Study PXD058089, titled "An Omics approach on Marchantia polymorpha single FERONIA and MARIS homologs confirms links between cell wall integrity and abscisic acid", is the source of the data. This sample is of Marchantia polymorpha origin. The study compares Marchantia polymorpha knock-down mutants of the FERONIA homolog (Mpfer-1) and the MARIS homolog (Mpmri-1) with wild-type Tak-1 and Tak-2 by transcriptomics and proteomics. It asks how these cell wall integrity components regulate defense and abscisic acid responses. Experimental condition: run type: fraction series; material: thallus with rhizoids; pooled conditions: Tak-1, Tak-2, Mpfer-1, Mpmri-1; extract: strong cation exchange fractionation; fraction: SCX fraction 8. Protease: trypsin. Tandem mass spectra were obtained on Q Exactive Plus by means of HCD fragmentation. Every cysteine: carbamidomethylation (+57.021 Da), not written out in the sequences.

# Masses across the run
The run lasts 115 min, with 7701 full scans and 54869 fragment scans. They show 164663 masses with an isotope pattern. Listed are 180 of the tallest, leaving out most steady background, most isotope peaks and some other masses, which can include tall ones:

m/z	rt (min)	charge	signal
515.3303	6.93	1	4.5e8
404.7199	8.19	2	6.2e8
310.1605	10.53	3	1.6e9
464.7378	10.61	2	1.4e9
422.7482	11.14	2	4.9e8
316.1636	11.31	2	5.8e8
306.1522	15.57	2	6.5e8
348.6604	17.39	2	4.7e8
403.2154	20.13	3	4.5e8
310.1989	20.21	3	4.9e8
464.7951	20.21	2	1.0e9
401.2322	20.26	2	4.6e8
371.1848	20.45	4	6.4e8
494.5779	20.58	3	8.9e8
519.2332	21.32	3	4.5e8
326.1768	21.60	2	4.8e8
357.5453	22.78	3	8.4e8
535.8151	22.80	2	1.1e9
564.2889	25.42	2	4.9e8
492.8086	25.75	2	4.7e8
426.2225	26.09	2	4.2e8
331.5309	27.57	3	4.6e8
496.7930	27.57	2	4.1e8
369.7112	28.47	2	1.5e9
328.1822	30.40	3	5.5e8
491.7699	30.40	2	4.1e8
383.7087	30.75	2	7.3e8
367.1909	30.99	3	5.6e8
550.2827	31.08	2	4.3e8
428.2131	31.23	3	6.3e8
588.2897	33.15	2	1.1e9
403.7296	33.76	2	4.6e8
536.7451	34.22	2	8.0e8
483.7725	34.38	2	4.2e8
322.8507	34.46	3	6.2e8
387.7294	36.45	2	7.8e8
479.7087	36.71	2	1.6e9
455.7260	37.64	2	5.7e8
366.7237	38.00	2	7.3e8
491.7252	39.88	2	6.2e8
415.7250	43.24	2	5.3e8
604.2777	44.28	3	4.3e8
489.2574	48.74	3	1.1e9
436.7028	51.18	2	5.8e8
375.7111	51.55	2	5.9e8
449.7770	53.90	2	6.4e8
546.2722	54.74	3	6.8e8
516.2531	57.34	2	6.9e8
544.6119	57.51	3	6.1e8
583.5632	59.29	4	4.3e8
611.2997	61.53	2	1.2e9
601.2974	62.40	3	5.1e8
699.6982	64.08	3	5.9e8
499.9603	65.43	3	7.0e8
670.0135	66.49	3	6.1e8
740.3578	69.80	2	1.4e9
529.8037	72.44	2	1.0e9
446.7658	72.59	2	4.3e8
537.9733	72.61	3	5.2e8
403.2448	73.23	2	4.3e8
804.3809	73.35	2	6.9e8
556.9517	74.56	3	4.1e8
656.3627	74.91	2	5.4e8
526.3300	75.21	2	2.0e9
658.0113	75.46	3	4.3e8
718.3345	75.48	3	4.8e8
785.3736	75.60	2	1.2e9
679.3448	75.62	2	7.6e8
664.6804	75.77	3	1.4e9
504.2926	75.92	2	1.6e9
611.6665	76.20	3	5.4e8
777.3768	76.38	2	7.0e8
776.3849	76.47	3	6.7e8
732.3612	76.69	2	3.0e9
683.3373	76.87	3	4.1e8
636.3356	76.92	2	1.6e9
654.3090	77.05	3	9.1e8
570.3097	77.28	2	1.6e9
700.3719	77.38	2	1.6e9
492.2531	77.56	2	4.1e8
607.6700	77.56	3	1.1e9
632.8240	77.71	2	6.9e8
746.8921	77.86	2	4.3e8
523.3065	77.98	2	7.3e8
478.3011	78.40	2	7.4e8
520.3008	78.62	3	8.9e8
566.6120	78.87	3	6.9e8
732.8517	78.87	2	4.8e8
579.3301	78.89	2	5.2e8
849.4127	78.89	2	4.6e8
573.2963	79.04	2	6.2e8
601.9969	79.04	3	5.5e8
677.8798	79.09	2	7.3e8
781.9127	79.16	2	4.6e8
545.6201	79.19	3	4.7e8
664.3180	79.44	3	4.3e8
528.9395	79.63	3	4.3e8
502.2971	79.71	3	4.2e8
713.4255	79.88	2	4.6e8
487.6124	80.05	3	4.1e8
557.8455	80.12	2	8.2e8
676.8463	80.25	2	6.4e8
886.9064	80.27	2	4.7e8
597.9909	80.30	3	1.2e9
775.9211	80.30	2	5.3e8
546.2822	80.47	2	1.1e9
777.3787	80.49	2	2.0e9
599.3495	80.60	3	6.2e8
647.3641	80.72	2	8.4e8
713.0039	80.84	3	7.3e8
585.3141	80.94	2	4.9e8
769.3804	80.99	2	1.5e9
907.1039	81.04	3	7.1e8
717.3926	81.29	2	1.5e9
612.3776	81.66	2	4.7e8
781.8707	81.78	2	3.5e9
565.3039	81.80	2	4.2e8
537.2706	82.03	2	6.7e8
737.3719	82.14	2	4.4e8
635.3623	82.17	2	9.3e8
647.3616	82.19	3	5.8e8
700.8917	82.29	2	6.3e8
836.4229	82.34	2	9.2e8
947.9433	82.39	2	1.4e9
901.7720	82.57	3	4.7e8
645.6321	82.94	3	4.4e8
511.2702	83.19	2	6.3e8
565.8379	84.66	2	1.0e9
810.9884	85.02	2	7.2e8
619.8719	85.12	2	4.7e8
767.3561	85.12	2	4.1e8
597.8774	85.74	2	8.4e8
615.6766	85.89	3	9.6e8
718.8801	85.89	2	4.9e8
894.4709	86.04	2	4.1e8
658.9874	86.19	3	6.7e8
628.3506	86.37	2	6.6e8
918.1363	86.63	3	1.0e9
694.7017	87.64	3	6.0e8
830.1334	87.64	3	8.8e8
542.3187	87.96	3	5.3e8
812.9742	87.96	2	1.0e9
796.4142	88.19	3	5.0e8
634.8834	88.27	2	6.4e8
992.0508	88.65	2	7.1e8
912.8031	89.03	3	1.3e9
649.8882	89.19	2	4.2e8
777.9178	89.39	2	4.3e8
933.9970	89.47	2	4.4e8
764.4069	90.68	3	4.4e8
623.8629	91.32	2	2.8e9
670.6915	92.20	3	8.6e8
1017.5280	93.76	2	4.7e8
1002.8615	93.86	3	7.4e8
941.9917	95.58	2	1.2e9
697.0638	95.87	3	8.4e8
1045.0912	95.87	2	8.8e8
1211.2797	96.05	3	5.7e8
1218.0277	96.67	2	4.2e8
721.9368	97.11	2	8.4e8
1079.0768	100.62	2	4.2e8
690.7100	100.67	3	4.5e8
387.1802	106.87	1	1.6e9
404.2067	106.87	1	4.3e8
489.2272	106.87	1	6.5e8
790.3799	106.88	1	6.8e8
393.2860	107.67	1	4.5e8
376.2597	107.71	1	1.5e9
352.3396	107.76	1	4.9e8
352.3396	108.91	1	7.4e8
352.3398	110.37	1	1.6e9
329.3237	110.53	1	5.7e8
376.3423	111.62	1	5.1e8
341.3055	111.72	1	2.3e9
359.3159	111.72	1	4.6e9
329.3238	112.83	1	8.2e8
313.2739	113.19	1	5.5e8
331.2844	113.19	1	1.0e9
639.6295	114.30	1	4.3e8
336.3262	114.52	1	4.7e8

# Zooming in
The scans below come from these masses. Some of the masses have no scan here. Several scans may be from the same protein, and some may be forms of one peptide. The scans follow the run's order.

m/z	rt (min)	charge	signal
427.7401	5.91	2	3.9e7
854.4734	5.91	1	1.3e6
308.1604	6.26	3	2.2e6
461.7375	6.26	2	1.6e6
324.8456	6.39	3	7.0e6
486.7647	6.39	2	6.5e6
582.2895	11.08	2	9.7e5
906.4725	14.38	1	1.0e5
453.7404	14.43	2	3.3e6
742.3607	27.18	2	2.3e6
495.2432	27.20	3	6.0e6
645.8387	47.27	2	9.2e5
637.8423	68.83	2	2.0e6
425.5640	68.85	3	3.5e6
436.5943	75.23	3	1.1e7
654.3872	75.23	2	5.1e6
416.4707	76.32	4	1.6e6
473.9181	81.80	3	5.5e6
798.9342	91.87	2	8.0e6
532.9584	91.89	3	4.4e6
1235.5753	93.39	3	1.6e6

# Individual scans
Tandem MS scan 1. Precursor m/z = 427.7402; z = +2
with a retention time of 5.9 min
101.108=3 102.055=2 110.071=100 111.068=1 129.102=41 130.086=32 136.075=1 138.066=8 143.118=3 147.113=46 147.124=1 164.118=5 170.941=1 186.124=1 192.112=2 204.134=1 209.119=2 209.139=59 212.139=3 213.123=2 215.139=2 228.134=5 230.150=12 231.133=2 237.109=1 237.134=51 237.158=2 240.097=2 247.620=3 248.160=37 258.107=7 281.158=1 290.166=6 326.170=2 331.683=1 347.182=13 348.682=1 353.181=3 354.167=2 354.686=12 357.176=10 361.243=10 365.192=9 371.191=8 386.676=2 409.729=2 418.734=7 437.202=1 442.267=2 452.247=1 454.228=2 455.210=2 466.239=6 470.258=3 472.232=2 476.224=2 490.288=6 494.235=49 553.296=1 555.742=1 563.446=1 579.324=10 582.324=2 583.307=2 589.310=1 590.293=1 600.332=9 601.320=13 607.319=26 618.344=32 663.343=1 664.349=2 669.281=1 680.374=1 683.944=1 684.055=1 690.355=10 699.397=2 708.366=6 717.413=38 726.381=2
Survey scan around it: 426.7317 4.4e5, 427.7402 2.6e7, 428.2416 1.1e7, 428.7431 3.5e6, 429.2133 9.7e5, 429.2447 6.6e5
Ranking:
  HVQEITK (0.99)
Peaks accounted for:
101.108  Imm-K
102.055  Imm-E
110.071  Imm-H
129.102  y1-H2O
130.086  y1-NH3
147.113  y1
209.139  a2
215.139  internal IT
228.134  internal VQ
230.150  y2-H2O
231.133  y2-NH3
237.134  b2
240.097  internal QE-H2O
247.620  b4++
248.160  y2
258.107  internal QE
347.182  b3-H2O
353.181  internal QEI-H2O
354.686  b6++
357.176  internal VQE
361.243  y3
365.192  b3
371.191  internal QEI
418.734  precursor-H2O++
466.239  a4
470.258  internal VQEI
476.224  b4-H2O
490.288  y4
494.235  b4
579.324  a5
589.310  b5-H2O
590.293  b5-NH3
600.332  y5-H2O
601.320  y5-NH3
607.319  b5
618.344  y5
680.374  a6
690.355  b6-H2O
699.397  y6-H2O
708.366  b6
717.413  y6

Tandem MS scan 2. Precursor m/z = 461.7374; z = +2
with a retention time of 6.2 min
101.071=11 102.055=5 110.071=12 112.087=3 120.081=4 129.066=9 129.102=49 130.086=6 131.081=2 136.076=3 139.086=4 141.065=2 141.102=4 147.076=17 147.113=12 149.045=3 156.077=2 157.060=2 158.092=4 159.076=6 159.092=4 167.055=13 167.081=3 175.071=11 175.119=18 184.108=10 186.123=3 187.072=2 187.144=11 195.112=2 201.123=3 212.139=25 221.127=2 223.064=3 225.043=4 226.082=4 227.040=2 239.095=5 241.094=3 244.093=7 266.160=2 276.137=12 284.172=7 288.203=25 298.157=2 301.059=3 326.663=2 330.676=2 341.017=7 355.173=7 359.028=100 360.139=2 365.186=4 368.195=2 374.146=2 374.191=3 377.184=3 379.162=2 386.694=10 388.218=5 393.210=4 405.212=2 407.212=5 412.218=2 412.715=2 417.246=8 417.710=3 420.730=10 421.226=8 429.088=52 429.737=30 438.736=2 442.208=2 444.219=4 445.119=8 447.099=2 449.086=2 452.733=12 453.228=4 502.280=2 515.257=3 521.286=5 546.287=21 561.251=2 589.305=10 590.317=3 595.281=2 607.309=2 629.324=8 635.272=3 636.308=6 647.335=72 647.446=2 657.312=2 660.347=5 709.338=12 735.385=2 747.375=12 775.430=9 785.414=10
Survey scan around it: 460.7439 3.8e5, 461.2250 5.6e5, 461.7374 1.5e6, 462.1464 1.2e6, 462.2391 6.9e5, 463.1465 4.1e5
Ranking:
  M(ox)KTEELR (0.99)
Peaks accounted for:
102.055  Imm-E
112.087  Imm-R-NH3
158.092  y1-NH3
175.119  y1
212.139  b2-CH4SO
276.137  b2
288.203  y2
360.139  internal TEE
377.184  b3
388.218  y6++
417.246  y3
429.737  precursor-CH4SO++
452.733  precursor-H2O++
546.287  y4
629.324  y5-H2O
635.272  b5
647.335  y5
775.430  y6

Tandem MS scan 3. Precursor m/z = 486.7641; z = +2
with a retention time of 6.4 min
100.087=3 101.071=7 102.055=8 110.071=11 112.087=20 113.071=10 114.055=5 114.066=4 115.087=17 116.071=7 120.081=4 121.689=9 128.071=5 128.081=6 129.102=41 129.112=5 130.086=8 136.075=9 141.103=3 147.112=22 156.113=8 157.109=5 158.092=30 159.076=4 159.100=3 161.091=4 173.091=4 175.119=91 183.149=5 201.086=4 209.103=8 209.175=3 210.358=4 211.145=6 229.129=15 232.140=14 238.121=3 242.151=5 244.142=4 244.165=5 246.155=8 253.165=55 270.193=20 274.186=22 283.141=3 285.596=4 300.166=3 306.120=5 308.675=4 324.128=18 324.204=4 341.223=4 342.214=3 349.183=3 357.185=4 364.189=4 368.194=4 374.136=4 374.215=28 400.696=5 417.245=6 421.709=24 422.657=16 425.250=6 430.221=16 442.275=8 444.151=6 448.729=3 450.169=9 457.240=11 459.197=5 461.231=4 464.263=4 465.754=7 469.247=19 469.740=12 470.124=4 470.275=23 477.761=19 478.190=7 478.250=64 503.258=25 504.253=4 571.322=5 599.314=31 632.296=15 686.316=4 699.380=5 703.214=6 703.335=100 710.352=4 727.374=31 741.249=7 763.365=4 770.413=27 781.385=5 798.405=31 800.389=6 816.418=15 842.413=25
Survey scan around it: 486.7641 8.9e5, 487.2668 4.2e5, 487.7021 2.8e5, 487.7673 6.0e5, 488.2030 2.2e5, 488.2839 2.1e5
Ranking:
  LRAEEQAR (0.99)
Peaks accounted for:
101.071  Imm-Q
102.055  Imm-E
112.087  Imm-R-NH3
129.112  Imm-R
157.109  y1-H2O
158.092  y1-NH3
173.091  internal AE-CO
175.119  y1
201.086  internal AE
229.129  y2-NH3
246.155  y2
253.165  b2-NH3
270.193  b2
300.166  b5++
324.204  b3-NH3
341.223  b3
357.185  y3-NH3
364.189  b6++
374.215  y3
421.709  y7-NH3++
430.221  y7++
442.275  a4
470.275  b4
477.761  precursor-H2O++
478.250  precursor-NH3++
503.258  y4
571.322  a5
599.314  b5
632.296  y5
686.316  y6-NH3
699.380  a6
703.335  y6
710.352  b6-NH3
727.374  b6
770.413  a7
781.385  b7-NH3
798.405  b7
842.413  y7-NH3

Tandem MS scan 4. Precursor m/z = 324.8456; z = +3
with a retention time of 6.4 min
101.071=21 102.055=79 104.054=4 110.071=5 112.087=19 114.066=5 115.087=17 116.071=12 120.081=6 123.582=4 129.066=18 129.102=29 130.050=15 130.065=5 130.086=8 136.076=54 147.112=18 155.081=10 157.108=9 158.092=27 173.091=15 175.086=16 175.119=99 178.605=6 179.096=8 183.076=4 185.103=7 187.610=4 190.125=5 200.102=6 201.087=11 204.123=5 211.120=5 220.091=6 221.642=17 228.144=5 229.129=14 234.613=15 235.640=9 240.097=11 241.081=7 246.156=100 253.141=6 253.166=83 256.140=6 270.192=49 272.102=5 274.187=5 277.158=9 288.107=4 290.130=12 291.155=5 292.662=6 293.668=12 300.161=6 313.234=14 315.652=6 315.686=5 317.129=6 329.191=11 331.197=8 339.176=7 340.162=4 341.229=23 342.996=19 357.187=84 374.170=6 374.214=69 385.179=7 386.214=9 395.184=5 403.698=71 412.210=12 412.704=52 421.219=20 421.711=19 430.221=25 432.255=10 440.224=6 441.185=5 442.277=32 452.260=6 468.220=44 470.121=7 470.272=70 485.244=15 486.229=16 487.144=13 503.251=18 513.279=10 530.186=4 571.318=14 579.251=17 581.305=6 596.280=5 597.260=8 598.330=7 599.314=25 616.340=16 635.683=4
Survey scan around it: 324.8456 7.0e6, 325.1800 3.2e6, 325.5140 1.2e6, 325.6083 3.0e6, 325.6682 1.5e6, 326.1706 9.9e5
The same neutral mass as scan 3, at another charge and at about the same time. The peaks in common include that scan's b3, b4, b5, b5++, y1, y2, y3 and y7++.
Ranking:
  LRAEEQAR (0.99)
Peaks accounted for:
101.071  Imm-Q
102.055  Imm-E
112.087  Imm-R-NH3
123.582  y2++
157.108  y1-H2O
158.092  y1-NH3
173.091  internal AE-CO
175.119  y1
179.096  y3-NH3++
183.076  internal AE-H2O
187.610  y3++
200.102  internal QA
201.087  internal AE
228.144  y2-H2O
229.129  y2-NH3
235.640  b4++
246.156  y2
253.166  b2-NH3
270.192  b2
291.155  b5-H2O++
300.161  b5++
313.234  a3
341.229  b3
357.187  y3-NH3
374.214  y3
421.219  y7-H2O++
421.711  y7-NH3++
430.221  y7++
442.277  a4
452.260  b4-H2O
470.272  b4
485.244  y4-H2O
486.229  y4-NH3
571.318  a5
581.305  b5-H2O
599.314  b5

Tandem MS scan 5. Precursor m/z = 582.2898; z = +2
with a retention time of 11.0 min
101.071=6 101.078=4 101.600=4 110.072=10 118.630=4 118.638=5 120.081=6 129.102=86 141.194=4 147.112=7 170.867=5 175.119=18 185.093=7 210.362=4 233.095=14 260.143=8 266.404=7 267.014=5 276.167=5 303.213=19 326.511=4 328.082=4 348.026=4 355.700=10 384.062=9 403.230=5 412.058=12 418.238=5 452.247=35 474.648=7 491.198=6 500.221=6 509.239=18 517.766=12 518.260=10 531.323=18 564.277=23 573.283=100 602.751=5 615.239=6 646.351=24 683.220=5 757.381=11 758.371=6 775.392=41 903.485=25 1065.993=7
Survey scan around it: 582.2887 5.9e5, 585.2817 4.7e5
Ranking:
  EMKEDIDRK (0.99)
Peaks accounted for:
129.102  y1-H2O
147.112  y1
233.095  a2
260.143  internal MK
303.213  y2
418.238  y3
452.247  y7++
509.239  b8++
517.766  y8++
531.323  y4
573.283  precursor-H2O++
615.239  b5-H2O
646.351  y5
757.381  y6-H2O
758.371  y6-NH3
775.392  y6
903.485  y7

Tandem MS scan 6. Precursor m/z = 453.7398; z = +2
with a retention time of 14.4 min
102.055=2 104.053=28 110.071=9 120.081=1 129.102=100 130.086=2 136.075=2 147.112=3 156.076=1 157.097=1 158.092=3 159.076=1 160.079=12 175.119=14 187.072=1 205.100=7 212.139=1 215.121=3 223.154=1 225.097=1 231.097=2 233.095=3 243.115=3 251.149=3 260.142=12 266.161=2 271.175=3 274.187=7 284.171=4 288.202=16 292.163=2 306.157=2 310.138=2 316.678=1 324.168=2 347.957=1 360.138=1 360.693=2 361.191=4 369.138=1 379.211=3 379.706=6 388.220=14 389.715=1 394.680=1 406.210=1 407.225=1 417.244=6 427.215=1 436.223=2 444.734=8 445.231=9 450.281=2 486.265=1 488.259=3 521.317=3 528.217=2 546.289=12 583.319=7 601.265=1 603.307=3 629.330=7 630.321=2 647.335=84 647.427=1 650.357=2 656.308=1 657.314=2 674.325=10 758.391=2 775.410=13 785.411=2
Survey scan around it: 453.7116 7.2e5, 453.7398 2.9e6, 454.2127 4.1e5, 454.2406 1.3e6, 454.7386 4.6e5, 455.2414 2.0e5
Relative to scan 2, this peptide measures about 16.00 Da lighter. Recurring here: scan 2's y1, y2, y3, y4, y5 and y6++. Moved by the same mass: scan 2's b2 to 260.142, b3 to 361.191.
Ranking:
  MKTEELR (0.99)
Peaks accounted for:
102.055  Imm-E
104.053  Imm-M
158.092  y1-NH3
175.119  y1
231.097  internal TE
243.115  b2-NH3
260.142  b2
271.175  y2-NH3
288.202  y2
310.138  b5++
324.168  y5++
360.138  internal TEE
361.191  b3
379.211  y6-H2O++
379.706  y6-NH3++
388.220  y6++
417.244  y3
444.734  precursor-H2O++
445.231  precursor-NH3++
546.289  y4
601.265  b5-H2O
629.330  y5-H2O
647.335  y5

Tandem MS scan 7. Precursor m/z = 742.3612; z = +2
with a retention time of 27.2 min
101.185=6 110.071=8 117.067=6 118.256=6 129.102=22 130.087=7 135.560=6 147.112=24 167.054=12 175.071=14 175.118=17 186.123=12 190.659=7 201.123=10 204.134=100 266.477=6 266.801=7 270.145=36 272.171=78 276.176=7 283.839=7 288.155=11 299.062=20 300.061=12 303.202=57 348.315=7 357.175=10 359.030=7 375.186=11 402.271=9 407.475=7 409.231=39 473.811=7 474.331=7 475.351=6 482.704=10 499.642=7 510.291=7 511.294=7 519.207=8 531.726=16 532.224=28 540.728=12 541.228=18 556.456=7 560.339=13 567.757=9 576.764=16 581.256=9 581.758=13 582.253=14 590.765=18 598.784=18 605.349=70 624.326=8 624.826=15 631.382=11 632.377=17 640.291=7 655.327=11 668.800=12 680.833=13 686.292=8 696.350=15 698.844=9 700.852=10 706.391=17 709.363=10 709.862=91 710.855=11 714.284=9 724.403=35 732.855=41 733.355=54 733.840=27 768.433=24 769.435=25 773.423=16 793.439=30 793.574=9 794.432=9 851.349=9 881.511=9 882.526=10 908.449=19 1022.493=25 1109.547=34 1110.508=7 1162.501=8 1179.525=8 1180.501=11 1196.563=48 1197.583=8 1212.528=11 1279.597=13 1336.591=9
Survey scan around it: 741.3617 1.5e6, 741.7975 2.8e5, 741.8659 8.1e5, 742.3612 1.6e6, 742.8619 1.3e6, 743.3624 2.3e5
Ranking:
  SSLSSNDSTPVHPR (0.99)
Peaks accounted for:
110.071  Imm-H
175.071  b2
175.118  y1
270.145  b3-H2O
272.171  y2
288.155  b3
357.175  b4-H2O
375.186  b4
409.231  y3
598.784  y11++
605.349  y5
655.327  y12++
698.844  y13++
706.391  y6
733.355  precursor-H2O++
733.840  precursor-NH3++
793.439  y7
908.449  y8
1022.493  y9
1179.525  y11-NH3
1196.563  y11
1212.528  b12
Probably mixed in: M(ox)SGGDHIHAGTVVGK, charge 2, m/z 741.36; its peaks: y1 147.112, y2 204.134, y3 303.202, y4 402.271, y6 560.339, b7 714.284, y8 768.433, b8 851.349

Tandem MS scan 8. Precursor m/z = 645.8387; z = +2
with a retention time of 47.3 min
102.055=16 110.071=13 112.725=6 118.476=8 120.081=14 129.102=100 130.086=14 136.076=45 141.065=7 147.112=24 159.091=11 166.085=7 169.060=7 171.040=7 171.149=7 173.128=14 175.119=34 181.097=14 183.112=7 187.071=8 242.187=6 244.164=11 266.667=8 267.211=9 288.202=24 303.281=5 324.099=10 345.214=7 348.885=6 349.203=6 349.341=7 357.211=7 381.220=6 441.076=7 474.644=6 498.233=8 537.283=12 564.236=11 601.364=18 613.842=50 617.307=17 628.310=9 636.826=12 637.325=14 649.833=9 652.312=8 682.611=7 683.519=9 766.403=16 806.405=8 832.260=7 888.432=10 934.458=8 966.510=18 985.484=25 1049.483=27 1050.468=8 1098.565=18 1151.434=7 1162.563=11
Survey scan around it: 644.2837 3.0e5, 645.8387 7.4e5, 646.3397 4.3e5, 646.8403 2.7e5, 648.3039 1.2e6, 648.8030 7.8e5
Ranking:
  KIDQLM(ox)EELR (0.99)
Peaks accounted for:
102.055  Imm-E
175.119  y1
242.187  b2
288.202  y2
357.211  b3
613.842  precursor-CH4SO++
636.826  precursor-H2O++
637.325  precursor-NH3++
806.405  y6
934.458  y7
985.484  y8-CH4SO
1049.483  y8
1098.565  b9-H2O
1162.563  y9

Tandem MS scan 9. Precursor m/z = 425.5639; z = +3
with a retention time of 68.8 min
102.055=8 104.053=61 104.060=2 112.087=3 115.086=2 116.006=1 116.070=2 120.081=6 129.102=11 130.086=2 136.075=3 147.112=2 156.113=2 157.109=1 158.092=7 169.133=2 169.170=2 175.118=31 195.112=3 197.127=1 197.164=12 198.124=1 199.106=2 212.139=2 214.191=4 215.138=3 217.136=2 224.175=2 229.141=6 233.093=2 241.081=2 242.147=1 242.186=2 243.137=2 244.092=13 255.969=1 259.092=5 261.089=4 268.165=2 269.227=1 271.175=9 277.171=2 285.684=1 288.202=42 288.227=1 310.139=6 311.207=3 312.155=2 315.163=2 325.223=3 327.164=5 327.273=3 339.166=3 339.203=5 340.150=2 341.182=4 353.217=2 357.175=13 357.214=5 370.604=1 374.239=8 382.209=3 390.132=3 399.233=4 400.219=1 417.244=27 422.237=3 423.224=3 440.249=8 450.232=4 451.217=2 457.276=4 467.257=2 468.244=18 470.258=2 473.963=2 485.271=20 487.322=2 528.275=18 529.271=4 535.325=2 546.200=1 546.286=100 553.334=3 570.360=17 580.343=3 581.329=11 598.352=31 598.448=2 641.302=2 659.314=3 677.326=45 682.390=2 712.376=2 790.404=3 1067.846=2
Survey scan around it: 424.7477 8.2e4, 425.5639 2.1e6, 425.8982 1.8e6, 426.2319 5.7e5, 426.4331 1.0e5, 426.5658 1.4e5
Against scan 8, this peptide measures about 15.99 Da lighter. Shared peaks include that scan's b2, b3, y1 and y2. Shifted by that mass: scan 8's y6 to 790.404.
Ranking:
  KIDQLMEELR (0.99)
Peaks accounted for:
102.055  Imm-E
104.053  Imm-M
112.087  Imm-R-NH3
157.109  y1-H2O
158.092  y1-NH3
175.118  y1
214.191  a2
224.175  b2-H2O
233.093  internal ME-CO
241.081  internal EE-H2O
242.147  internal QL
242.186  b2
243.137  b4++
244.092  internal DQ
259.092  internal EE
261.089  internal ME
271.175  y2-NH3
288.202  y2
339.166  y5++
339.203  b3-H2O
357.175  internal IDQ
357.214  b3
390.132  internal MEE
399.233  y3-H2O
400.219  y3-NH3
417.244  y3
457.276  a4
467.257  b4-H2O
468.244  b4-NH3
470.258  internal IDQL
485.271  b4
528.275  y4-H2O
546.286  y4
570.360  a5
580.343  b5-H2O
581.329  b5-NH3
598.352  b5
659.314  y5-H2O
677.326  y5
790.404  y6

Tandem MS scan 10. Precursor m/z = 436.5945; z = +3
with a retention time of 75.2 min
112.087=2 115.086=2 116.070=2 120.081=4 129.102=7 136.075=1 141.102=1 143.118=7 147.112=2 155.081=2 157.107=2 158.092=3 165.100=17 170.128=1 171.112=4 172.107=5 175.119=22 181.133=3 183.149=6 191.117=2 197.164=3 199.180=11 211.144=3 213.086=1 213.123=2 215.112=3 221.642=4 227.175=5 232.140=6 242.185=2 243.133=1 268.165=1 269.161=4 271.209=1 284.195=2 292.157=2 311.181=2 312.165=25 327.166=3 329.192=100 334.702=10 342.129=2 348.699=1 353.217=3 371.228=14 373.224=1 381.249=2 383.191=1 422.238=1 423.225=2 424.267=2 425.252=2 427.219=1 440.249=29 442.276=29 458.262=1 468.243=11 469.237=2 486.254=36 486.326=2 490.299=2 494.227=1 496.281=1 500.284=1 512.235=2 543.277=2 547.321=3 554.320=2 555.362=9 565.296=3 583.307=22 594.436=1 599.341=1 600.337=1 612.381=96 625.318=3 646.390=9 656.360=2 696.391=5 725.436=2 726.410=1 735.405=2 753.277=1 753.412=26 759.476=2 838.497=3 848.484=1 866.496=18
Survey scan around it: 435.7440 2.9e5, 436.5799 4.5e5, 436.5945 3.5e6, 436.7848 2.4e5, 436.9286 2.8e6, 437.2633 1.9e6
Ranking:
  KIEDPIGLLPGR (0.99)
Peaks accounted for:
112.087  Imm-R-NH3
143.118  internal IG-CO
155.081  internal PG
157.107  y1-H2O
158.092  y1-NH3
165.100  y3++
171.112  internal IG
175.119  y1
183.149  internal PI-CO
199.180  internal LL-CO
211.144  internal PI
213.086  internal DP
215.112  y2-NH3
221.642  y4++
227.175  internal LL
232.140  y2
242.185  b2
243.133  internal IE
268.165  internal PIG
284.195  internal IGL
292.157  b5++
311.181  y3-H2O
312.165  y3-NH3
329.192  y3
342.129  internal EDP
348.699  b6++
353.217  b3-H2O
371.228  b3
381.249  internal PIGL
383.191  internal DPIG
424.267  y4-H2O
425.252  y4-NH3
442.276  y4
458.262  a4
468.243  b4-H2O
486.254  b4
555.362  y5
565.296  b5-H2O
583.307  b5
612.381  y6
696.391  b6
735.405  b7-H2O
753.412  b7
838.497  a8
848.484  b8-H2O
866.496  b8

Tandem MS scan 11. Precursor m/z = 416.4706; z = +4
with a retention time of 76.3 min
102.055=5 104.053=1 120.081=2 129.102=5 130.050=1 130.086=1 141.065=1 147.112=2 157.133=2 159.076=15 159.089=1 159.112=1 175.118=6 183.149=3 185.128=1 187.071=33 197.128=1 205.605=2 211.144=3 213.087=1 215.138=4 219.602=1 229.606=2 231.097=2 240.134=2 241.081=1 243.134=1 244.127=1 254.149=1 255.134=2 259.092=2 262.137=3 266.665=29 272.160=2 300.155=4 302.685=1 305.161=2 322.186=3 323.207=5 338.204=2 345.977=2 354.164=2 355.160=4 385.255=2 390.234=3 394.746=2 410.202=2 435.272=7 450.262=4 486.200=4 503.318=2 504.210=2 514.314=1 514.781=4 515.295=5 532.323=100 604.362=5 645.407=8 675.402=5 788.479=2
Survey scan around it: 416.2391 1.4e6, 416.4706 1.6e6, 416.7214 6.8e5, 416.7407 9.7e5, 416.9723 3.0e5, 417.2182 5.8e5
Ranking:
  EKDMLEELATLKDK (0.99)
Peaks accounted for:
102.055  a1
104.053  Imm-M
129.102  y1-H2O
130.086  y1-NH3
147.112  y1
240.134  b2-H2O
244.127  y2-H2O
262.137  y2
302.685  y5++
338.204  y6++
355.160  b3-H2O
390.234  y3
394.746  y7++
450.262  y8-H2O++
486.200  b4-H2O
503.318  y4
504.210  b4
514.781  y9-H2O++
604.362  y5
675.402  y6
788.479  y7

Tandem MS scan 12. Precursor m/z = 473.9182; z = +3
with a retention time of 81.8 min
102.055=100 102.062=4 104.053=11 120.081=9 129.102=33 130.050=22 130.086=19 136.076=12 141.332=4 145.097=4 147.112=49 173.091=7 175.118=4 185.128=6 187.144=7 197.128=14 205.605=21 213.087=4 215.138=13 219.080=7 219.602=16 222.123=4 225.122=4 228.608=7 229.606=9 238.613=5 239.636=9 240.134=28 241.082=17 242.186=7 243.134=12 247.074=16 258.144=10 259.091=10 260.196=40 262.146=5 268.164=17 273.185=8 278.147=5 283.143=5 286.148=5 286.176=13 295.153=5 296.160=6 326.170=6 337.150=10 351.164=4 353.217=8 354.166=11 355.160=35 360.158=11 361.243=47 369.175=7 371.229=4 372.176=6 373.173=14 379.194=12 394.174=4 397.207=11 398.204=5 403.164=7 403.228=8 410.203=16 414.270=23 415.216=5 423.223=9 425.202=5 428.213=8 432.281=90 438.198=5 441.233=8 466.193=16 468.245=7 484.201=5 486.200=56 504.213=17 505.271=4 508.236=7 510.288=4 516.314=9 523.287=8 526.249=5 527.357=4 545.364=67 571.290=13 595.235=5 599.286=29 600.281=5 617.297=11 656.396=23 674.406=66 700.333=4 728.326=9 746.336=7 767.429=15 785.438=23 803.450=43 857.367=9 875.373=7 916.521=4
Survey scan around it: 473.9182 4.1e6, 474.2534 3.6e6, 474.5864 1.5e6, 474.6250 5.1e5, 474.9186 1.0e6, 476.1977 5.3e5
Relative to scan 11, the neutral mass is about 243.12 Da lighter. Recurring here: scan 11's b4 and y1. Moved by the same mass, divided by the ion's charge: that scan's y4 to 260.196 (y2 here), y5 to 361.243 (y3 here), y6 to 432.281 (y4 here), y7 to 545.364 (y5 here), y7++ to 273.185 (y5++ here).
Ranking:
  EKDMLEELATLK (0.99)
Peaks accounted for:
102.055  a1
104.053  Imm-M
129.102  y1-H2O
130.086  y1-NH3
145.097  internal AT-CO
147.112  y1
173.091  internal AT
185.128  internal LA
187.144  internal TL-CO
197.128  internal TL-H2O
215.138  internal TL
219.080  internal DM-CO
225.122  internal LE-H2O
240.134  b2-H2O
241.082  internal EE-H2O
242.186  y2-H2O
243.134  internal LE
247.074  internal DM
258.144  b2
259.091  internal EE
260.196  y2
268.164  internal LAT-H2O
273.185  y5++
286.176  internal LAT
354.166  internal LEE-H2O
355.160  b3-H2O
360.158  internal DML
361.243  y3
372.176  internal LEE
373.173  b3
414.270  y4-H2O
415.216  internal ELAT
432.281  y4
438.198  b7++
468.245  precursor-NH3+++
486.200  b4-H2O
504.213  b4
527.357  y5-H2O
545.364  y5
599.286  b5-H2O
617.297  b5
656.396  y6-H2O
674.406  y6
728.326  b6-H2O
746.336  b6
785.438  y7-H2O
803.450  y7
857.367  b7-H2O
875.373  b7

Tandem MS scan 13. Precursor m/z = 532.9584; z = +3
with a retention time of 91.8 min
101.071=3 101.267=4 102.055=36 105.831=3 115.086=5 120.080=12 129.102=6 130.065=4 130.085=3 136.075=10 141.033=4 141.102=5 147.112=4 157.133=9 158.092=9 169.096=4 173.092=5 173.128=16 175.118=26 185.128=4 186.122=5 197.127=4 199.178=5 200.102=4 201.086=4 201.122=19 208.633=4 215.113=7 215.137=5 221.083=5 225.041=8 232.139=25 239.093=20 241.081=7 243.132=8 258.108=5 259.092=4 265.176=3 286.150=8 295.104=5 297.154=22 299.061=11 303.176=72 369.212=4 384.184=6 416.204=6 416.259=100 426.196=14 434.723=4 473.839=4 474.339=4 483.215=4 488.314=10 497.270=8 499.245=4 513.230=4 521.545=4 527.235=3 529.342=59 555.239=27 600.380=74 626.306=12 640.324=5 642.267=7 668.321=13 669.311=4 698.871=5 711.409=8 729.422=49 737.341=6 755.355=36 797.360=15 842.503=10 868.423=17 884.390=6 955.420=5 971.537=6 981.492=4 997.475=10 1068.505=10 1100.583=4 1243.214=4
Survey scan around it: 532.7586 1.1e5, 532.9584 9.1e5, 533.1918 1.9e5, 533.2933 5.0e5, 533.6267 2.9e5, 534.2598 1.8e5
Ranking:
  ISPAQEEIEALLAGR (0.99)
Peaks accounted for:
101.071  Imm-Q
102.055  Imm-E
141.102  internal PA-CO
157.133  internal AL-CO
158.092  y1-NH3
169.096  internal PA
173.092  internal EA-CO
173.128  a2
175.118  y1
185.128  internal AL
200.102  internal AQ
201.086  internal EA
201.122  b2
208.633  y4++
215.113  y2-NH3
215.137  internal EI-CO
232.139  y2
241.081  internal EE-H2O
243.132  internal EI
258.108  internal QE
259.092  internal EE
265.176  y5++
286.150  y3-NH3
297.154  internal PAQ
303.176  y3
369.212  b4
384.184  internal SPAQ
416.259  y4
426.196  internal PAQE
497.270  b5
529.342  y5
555.239  internal PAQEE
600.380  y6
626.306  b6
668.321  internal PAQEEI
698.871  y13++
711.409  y7-H2O
729.422  y7
737.341  b7-H2O
755.355  b7
842.503  y8
971.537  y9
997.475  b9
1068.505  b10
1100.583  y10

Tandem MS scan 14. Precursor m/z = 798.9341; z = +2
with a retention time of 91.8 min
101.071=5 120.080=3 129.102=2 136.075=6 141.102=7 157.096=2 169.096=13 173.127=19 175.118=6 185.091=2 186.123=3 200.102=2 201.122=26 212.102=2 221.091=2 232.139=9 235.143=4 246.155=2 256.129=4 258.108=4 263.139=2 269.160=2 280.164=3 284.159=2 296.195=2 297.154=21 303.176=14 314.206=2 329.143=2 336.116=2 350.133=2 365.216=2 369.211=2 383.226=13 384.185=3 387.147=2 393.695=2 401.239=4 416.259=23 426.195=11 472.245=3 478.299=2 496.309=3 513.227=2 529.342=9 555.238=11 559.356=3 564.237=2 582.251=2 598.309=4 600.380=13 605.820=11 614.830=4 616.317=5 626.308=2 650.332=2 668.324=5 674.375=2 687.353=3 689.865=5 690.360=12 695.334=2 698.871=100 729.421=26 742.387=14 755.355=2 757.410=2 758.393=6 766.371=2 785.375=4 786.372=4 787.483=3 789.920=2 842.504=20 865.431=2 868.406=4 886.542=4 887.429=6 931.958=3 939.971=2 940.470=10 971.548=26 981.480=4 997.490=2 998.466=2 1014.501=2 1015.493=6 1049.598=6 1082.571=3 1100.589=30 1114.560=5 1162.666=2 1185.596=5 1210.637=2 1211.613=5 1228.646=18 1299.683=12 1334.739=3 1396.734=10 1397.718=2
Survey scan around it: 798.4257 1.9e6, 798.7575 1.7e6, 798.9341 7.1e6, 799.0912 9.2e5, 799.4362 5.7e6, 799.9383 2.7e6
Same neutral mass as scan 13, at another charge and at about the same time. Recurring here: scan 13's y4, y5, y6, y7, y8, y9, y10 and y13++.
Ranking:
  ISPAQEEIEALLAGR (0.99)
Peaks accounted for:
101.071  Imm-Q
141.102  internal PA-CO
157.096  internal SP-CO
169.096  internal PA
173.127  a2
175.118  y1
185.091  internal SP
200.102  internal AQ
201.122  b2
232.139  y2
256.129  internal SPA
258.108  internal QE
280.164  b3-H2O
297.154  internal PAQ
303.176  y3
329.143  internal AQE
365.216  y7++
369.211  b4
384.185  internal SPAQ
387.147  internal QEE
416.259  y4
426.195  internal PAQE
529.342  y5
555.238  internal PAQEE
600.380  y6
605.820  y11-H2O++
614.830  y11++
626.308  b6
668.324  internal PAQEEI
689.865  y13-H2O++
690.360  y13-NH3++
698.871  y13++
729.421  y7
742.387  y14++
755.355  b7
789.920  precursor-H2O++
842.504  y8
971.548  y9
1082.571  y10-H2O
1100.589  y10
1210.637  y11-H2O
1211.613  y11-NH3
1228.646  y11
1299.683  y12
1396.734  y13

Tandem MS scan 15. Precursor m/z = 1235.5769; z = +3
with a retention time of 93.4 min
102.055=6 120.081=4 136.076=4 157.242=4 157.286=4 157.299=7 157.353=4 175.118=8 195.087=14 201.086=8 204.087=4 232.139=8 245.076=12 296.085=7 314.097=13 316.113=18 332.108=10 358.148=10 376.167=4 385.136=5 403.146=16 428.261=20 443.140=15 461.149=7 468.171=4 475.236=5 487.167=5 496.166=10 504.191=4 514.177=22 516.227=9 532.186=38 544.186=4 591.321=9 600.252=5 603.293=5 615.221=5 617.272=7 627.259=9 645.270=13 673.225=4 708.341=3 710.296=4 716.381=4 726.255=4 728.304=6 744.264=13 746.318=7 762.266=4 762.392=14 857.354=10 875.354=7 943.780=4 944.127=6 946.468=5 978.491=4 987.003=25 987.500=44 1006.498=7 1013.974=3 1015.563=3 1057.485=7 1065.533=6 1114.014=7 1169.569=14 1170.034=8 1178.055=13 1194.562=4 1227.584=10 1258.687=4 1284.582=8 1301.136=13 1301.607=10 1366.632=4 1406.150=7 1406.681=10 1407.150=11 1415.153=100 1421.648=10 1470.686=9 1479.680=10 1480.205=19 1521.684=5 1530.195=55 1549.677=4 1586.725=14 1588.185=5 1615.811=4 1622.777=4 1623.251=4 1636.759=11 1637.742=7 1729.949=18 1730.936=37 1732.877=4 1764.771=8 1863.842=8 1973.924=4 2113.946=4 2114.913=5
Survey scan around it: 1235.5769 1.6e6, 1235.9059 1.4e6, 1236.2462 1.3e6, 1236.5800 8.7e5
Ranking:
  ESDEAITEPMFVQLSYVQSQHDYMLGNYPVGR at M+1 (0.99)
Peaks accounted for:
102.055  a1
120.081  Imm-F
136.076  Imm-Y
175.118  y1
201.086  internal EA
232.139  y2
245.076  internal DE
314.097  b3-H2O
316.113  internal DEA
332.108  b3
376.167  internal PMF
403.146  internal SDEA
428.261  y4
443.140  b4-H2O
461.149  b4
475.236  internal PMFV
504.191  a5
514.177  b5-H2O
532.186  b5
591.321  y5
603.293  internal PMFVQ
617.272  a6
627.259  b6-H2O
645.270  b6
728.304  b7-H2O
746.318  b7
762.392  y7
857.354  b8-H2O
875.354  b8
1006.498  y9
1013.974  y17++
1057.485  y18++
1114.014  y19++
1169.569  y10
1178.055  y20++
1227.584  y21++
1284.582  y11
1301.136  y22++
1366.632  y23++
1406.150  y24-H2O++
1406.681  y24-NH3++
1415.153  y24++
1421.648  y12
1470.686  y25-H2O++
1479.680  y25++
1521.684  y26-NH3++
1530.195  y26++
1586.725  y27++
1636.759  y14
1764.771  y15
1863.842  y16
2113.946  y18

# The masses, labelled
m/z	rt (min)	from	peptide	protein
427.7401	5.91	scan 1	HVQEITK	Kinesin-like calmodulin-binding protein (A0A176WSK4)
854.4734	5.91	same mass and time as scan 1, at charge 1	HVQEITK	Kinesin-like calmodulin-binding protein (A0A176WSK4)
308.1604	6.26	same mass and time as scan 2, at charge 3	M(ox)KTEELR	Kinesin-like calmodulin-binding protein (A0A176WSK4)
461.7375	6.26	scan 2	M(ox)KTEELR	Kinesin-like calmodulin-binding protein (A0A176WSK4)
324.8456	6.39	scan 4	LRAEEQAR	Kinesin-like calmodulin-binding protein (A0A176WSK4)
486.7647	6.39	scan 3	LRAEEQAR	Kinesin-like calmodulin-binding protein (A0A176WSK4)
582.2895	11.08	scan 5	EMKEDIDRK	Kinesin-like calmodulin-binding protein (A0A176WSK4)
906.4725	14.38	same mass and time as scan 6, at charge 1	MKTEELR	Kinesin-like calmodulin-binding protein (A0A176WSK4)
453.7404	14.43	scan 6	MKTEELR	Kinesin-like calmodulin-binding protein (A0A176WSK4)
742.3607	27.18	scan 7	SSLSSNDSTPVHPR	Kinesin-like calmodulin-binding protein (A0A176WSK4)
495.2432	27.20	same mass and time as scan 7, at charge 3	SSLSSNDSTPVHPR	Kinesin-like calmodulin-binding protein (A0A176WSK4)
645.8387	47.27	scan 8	KIDQLM(ox)EELR	Kinesin-like calmodulin-binding protein (A0A176WSK4)
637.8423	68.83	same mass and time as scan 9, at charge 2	KIDQLMEELR	Kinesin-like calmodulin-binding protein (A0A176WSK4)
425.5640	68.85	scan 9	KIDQLMEELR	Kinesin-like calmodulin-binding protein (A0A176WSK4)
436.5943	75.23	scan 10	KIEDPIGLLPGR	Kinesin-like calmodulin-binding protein (A0A176WSK4)
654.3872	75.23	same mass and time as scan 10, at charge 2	KIEDPIGLLPGR	Kinesin-like calmodulin-binding protein (A0A176WSK4)
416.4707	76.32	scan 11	EKDMLEELATLKDK	Kinesin-like calmodulin-binding protein (A0A176WSK4)
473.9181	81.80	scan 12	EKDMLEELATLK	Kinesin-like calmodulin-binding protein (A0A176WSK4)
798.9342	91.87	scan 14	ISPAQEEIEALLAGR	Kinesin-like calmodulin-binding protein (A0A176WSK4)
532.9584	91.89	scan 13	ISPAQEEIEALLAGR	Kinesin-like calmodulin-binding protein (A0A176WSK4)
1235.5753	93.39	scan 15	ESDEAITEPMFVQLSYVQSQHDYMLGNYPVGR at M+1	Kinesin-like calmodulin-binding protein (A0A176WSK4)

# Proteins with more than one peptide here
- Scans 1, 2, 3, 4, 5, 6, 7, 8, 9, 10, 11, 12, 13, 14 and 15: 11 peptides of Kinesin-like calmodulin-binding protein (AXG93_4225s1170, A0A176WSK4). These scans cover residues 145-158, 424-438, 544-575, 665-676, 787-793, 801-810, 816-837, 926-932 and 1024-1032 of its 1457 residues.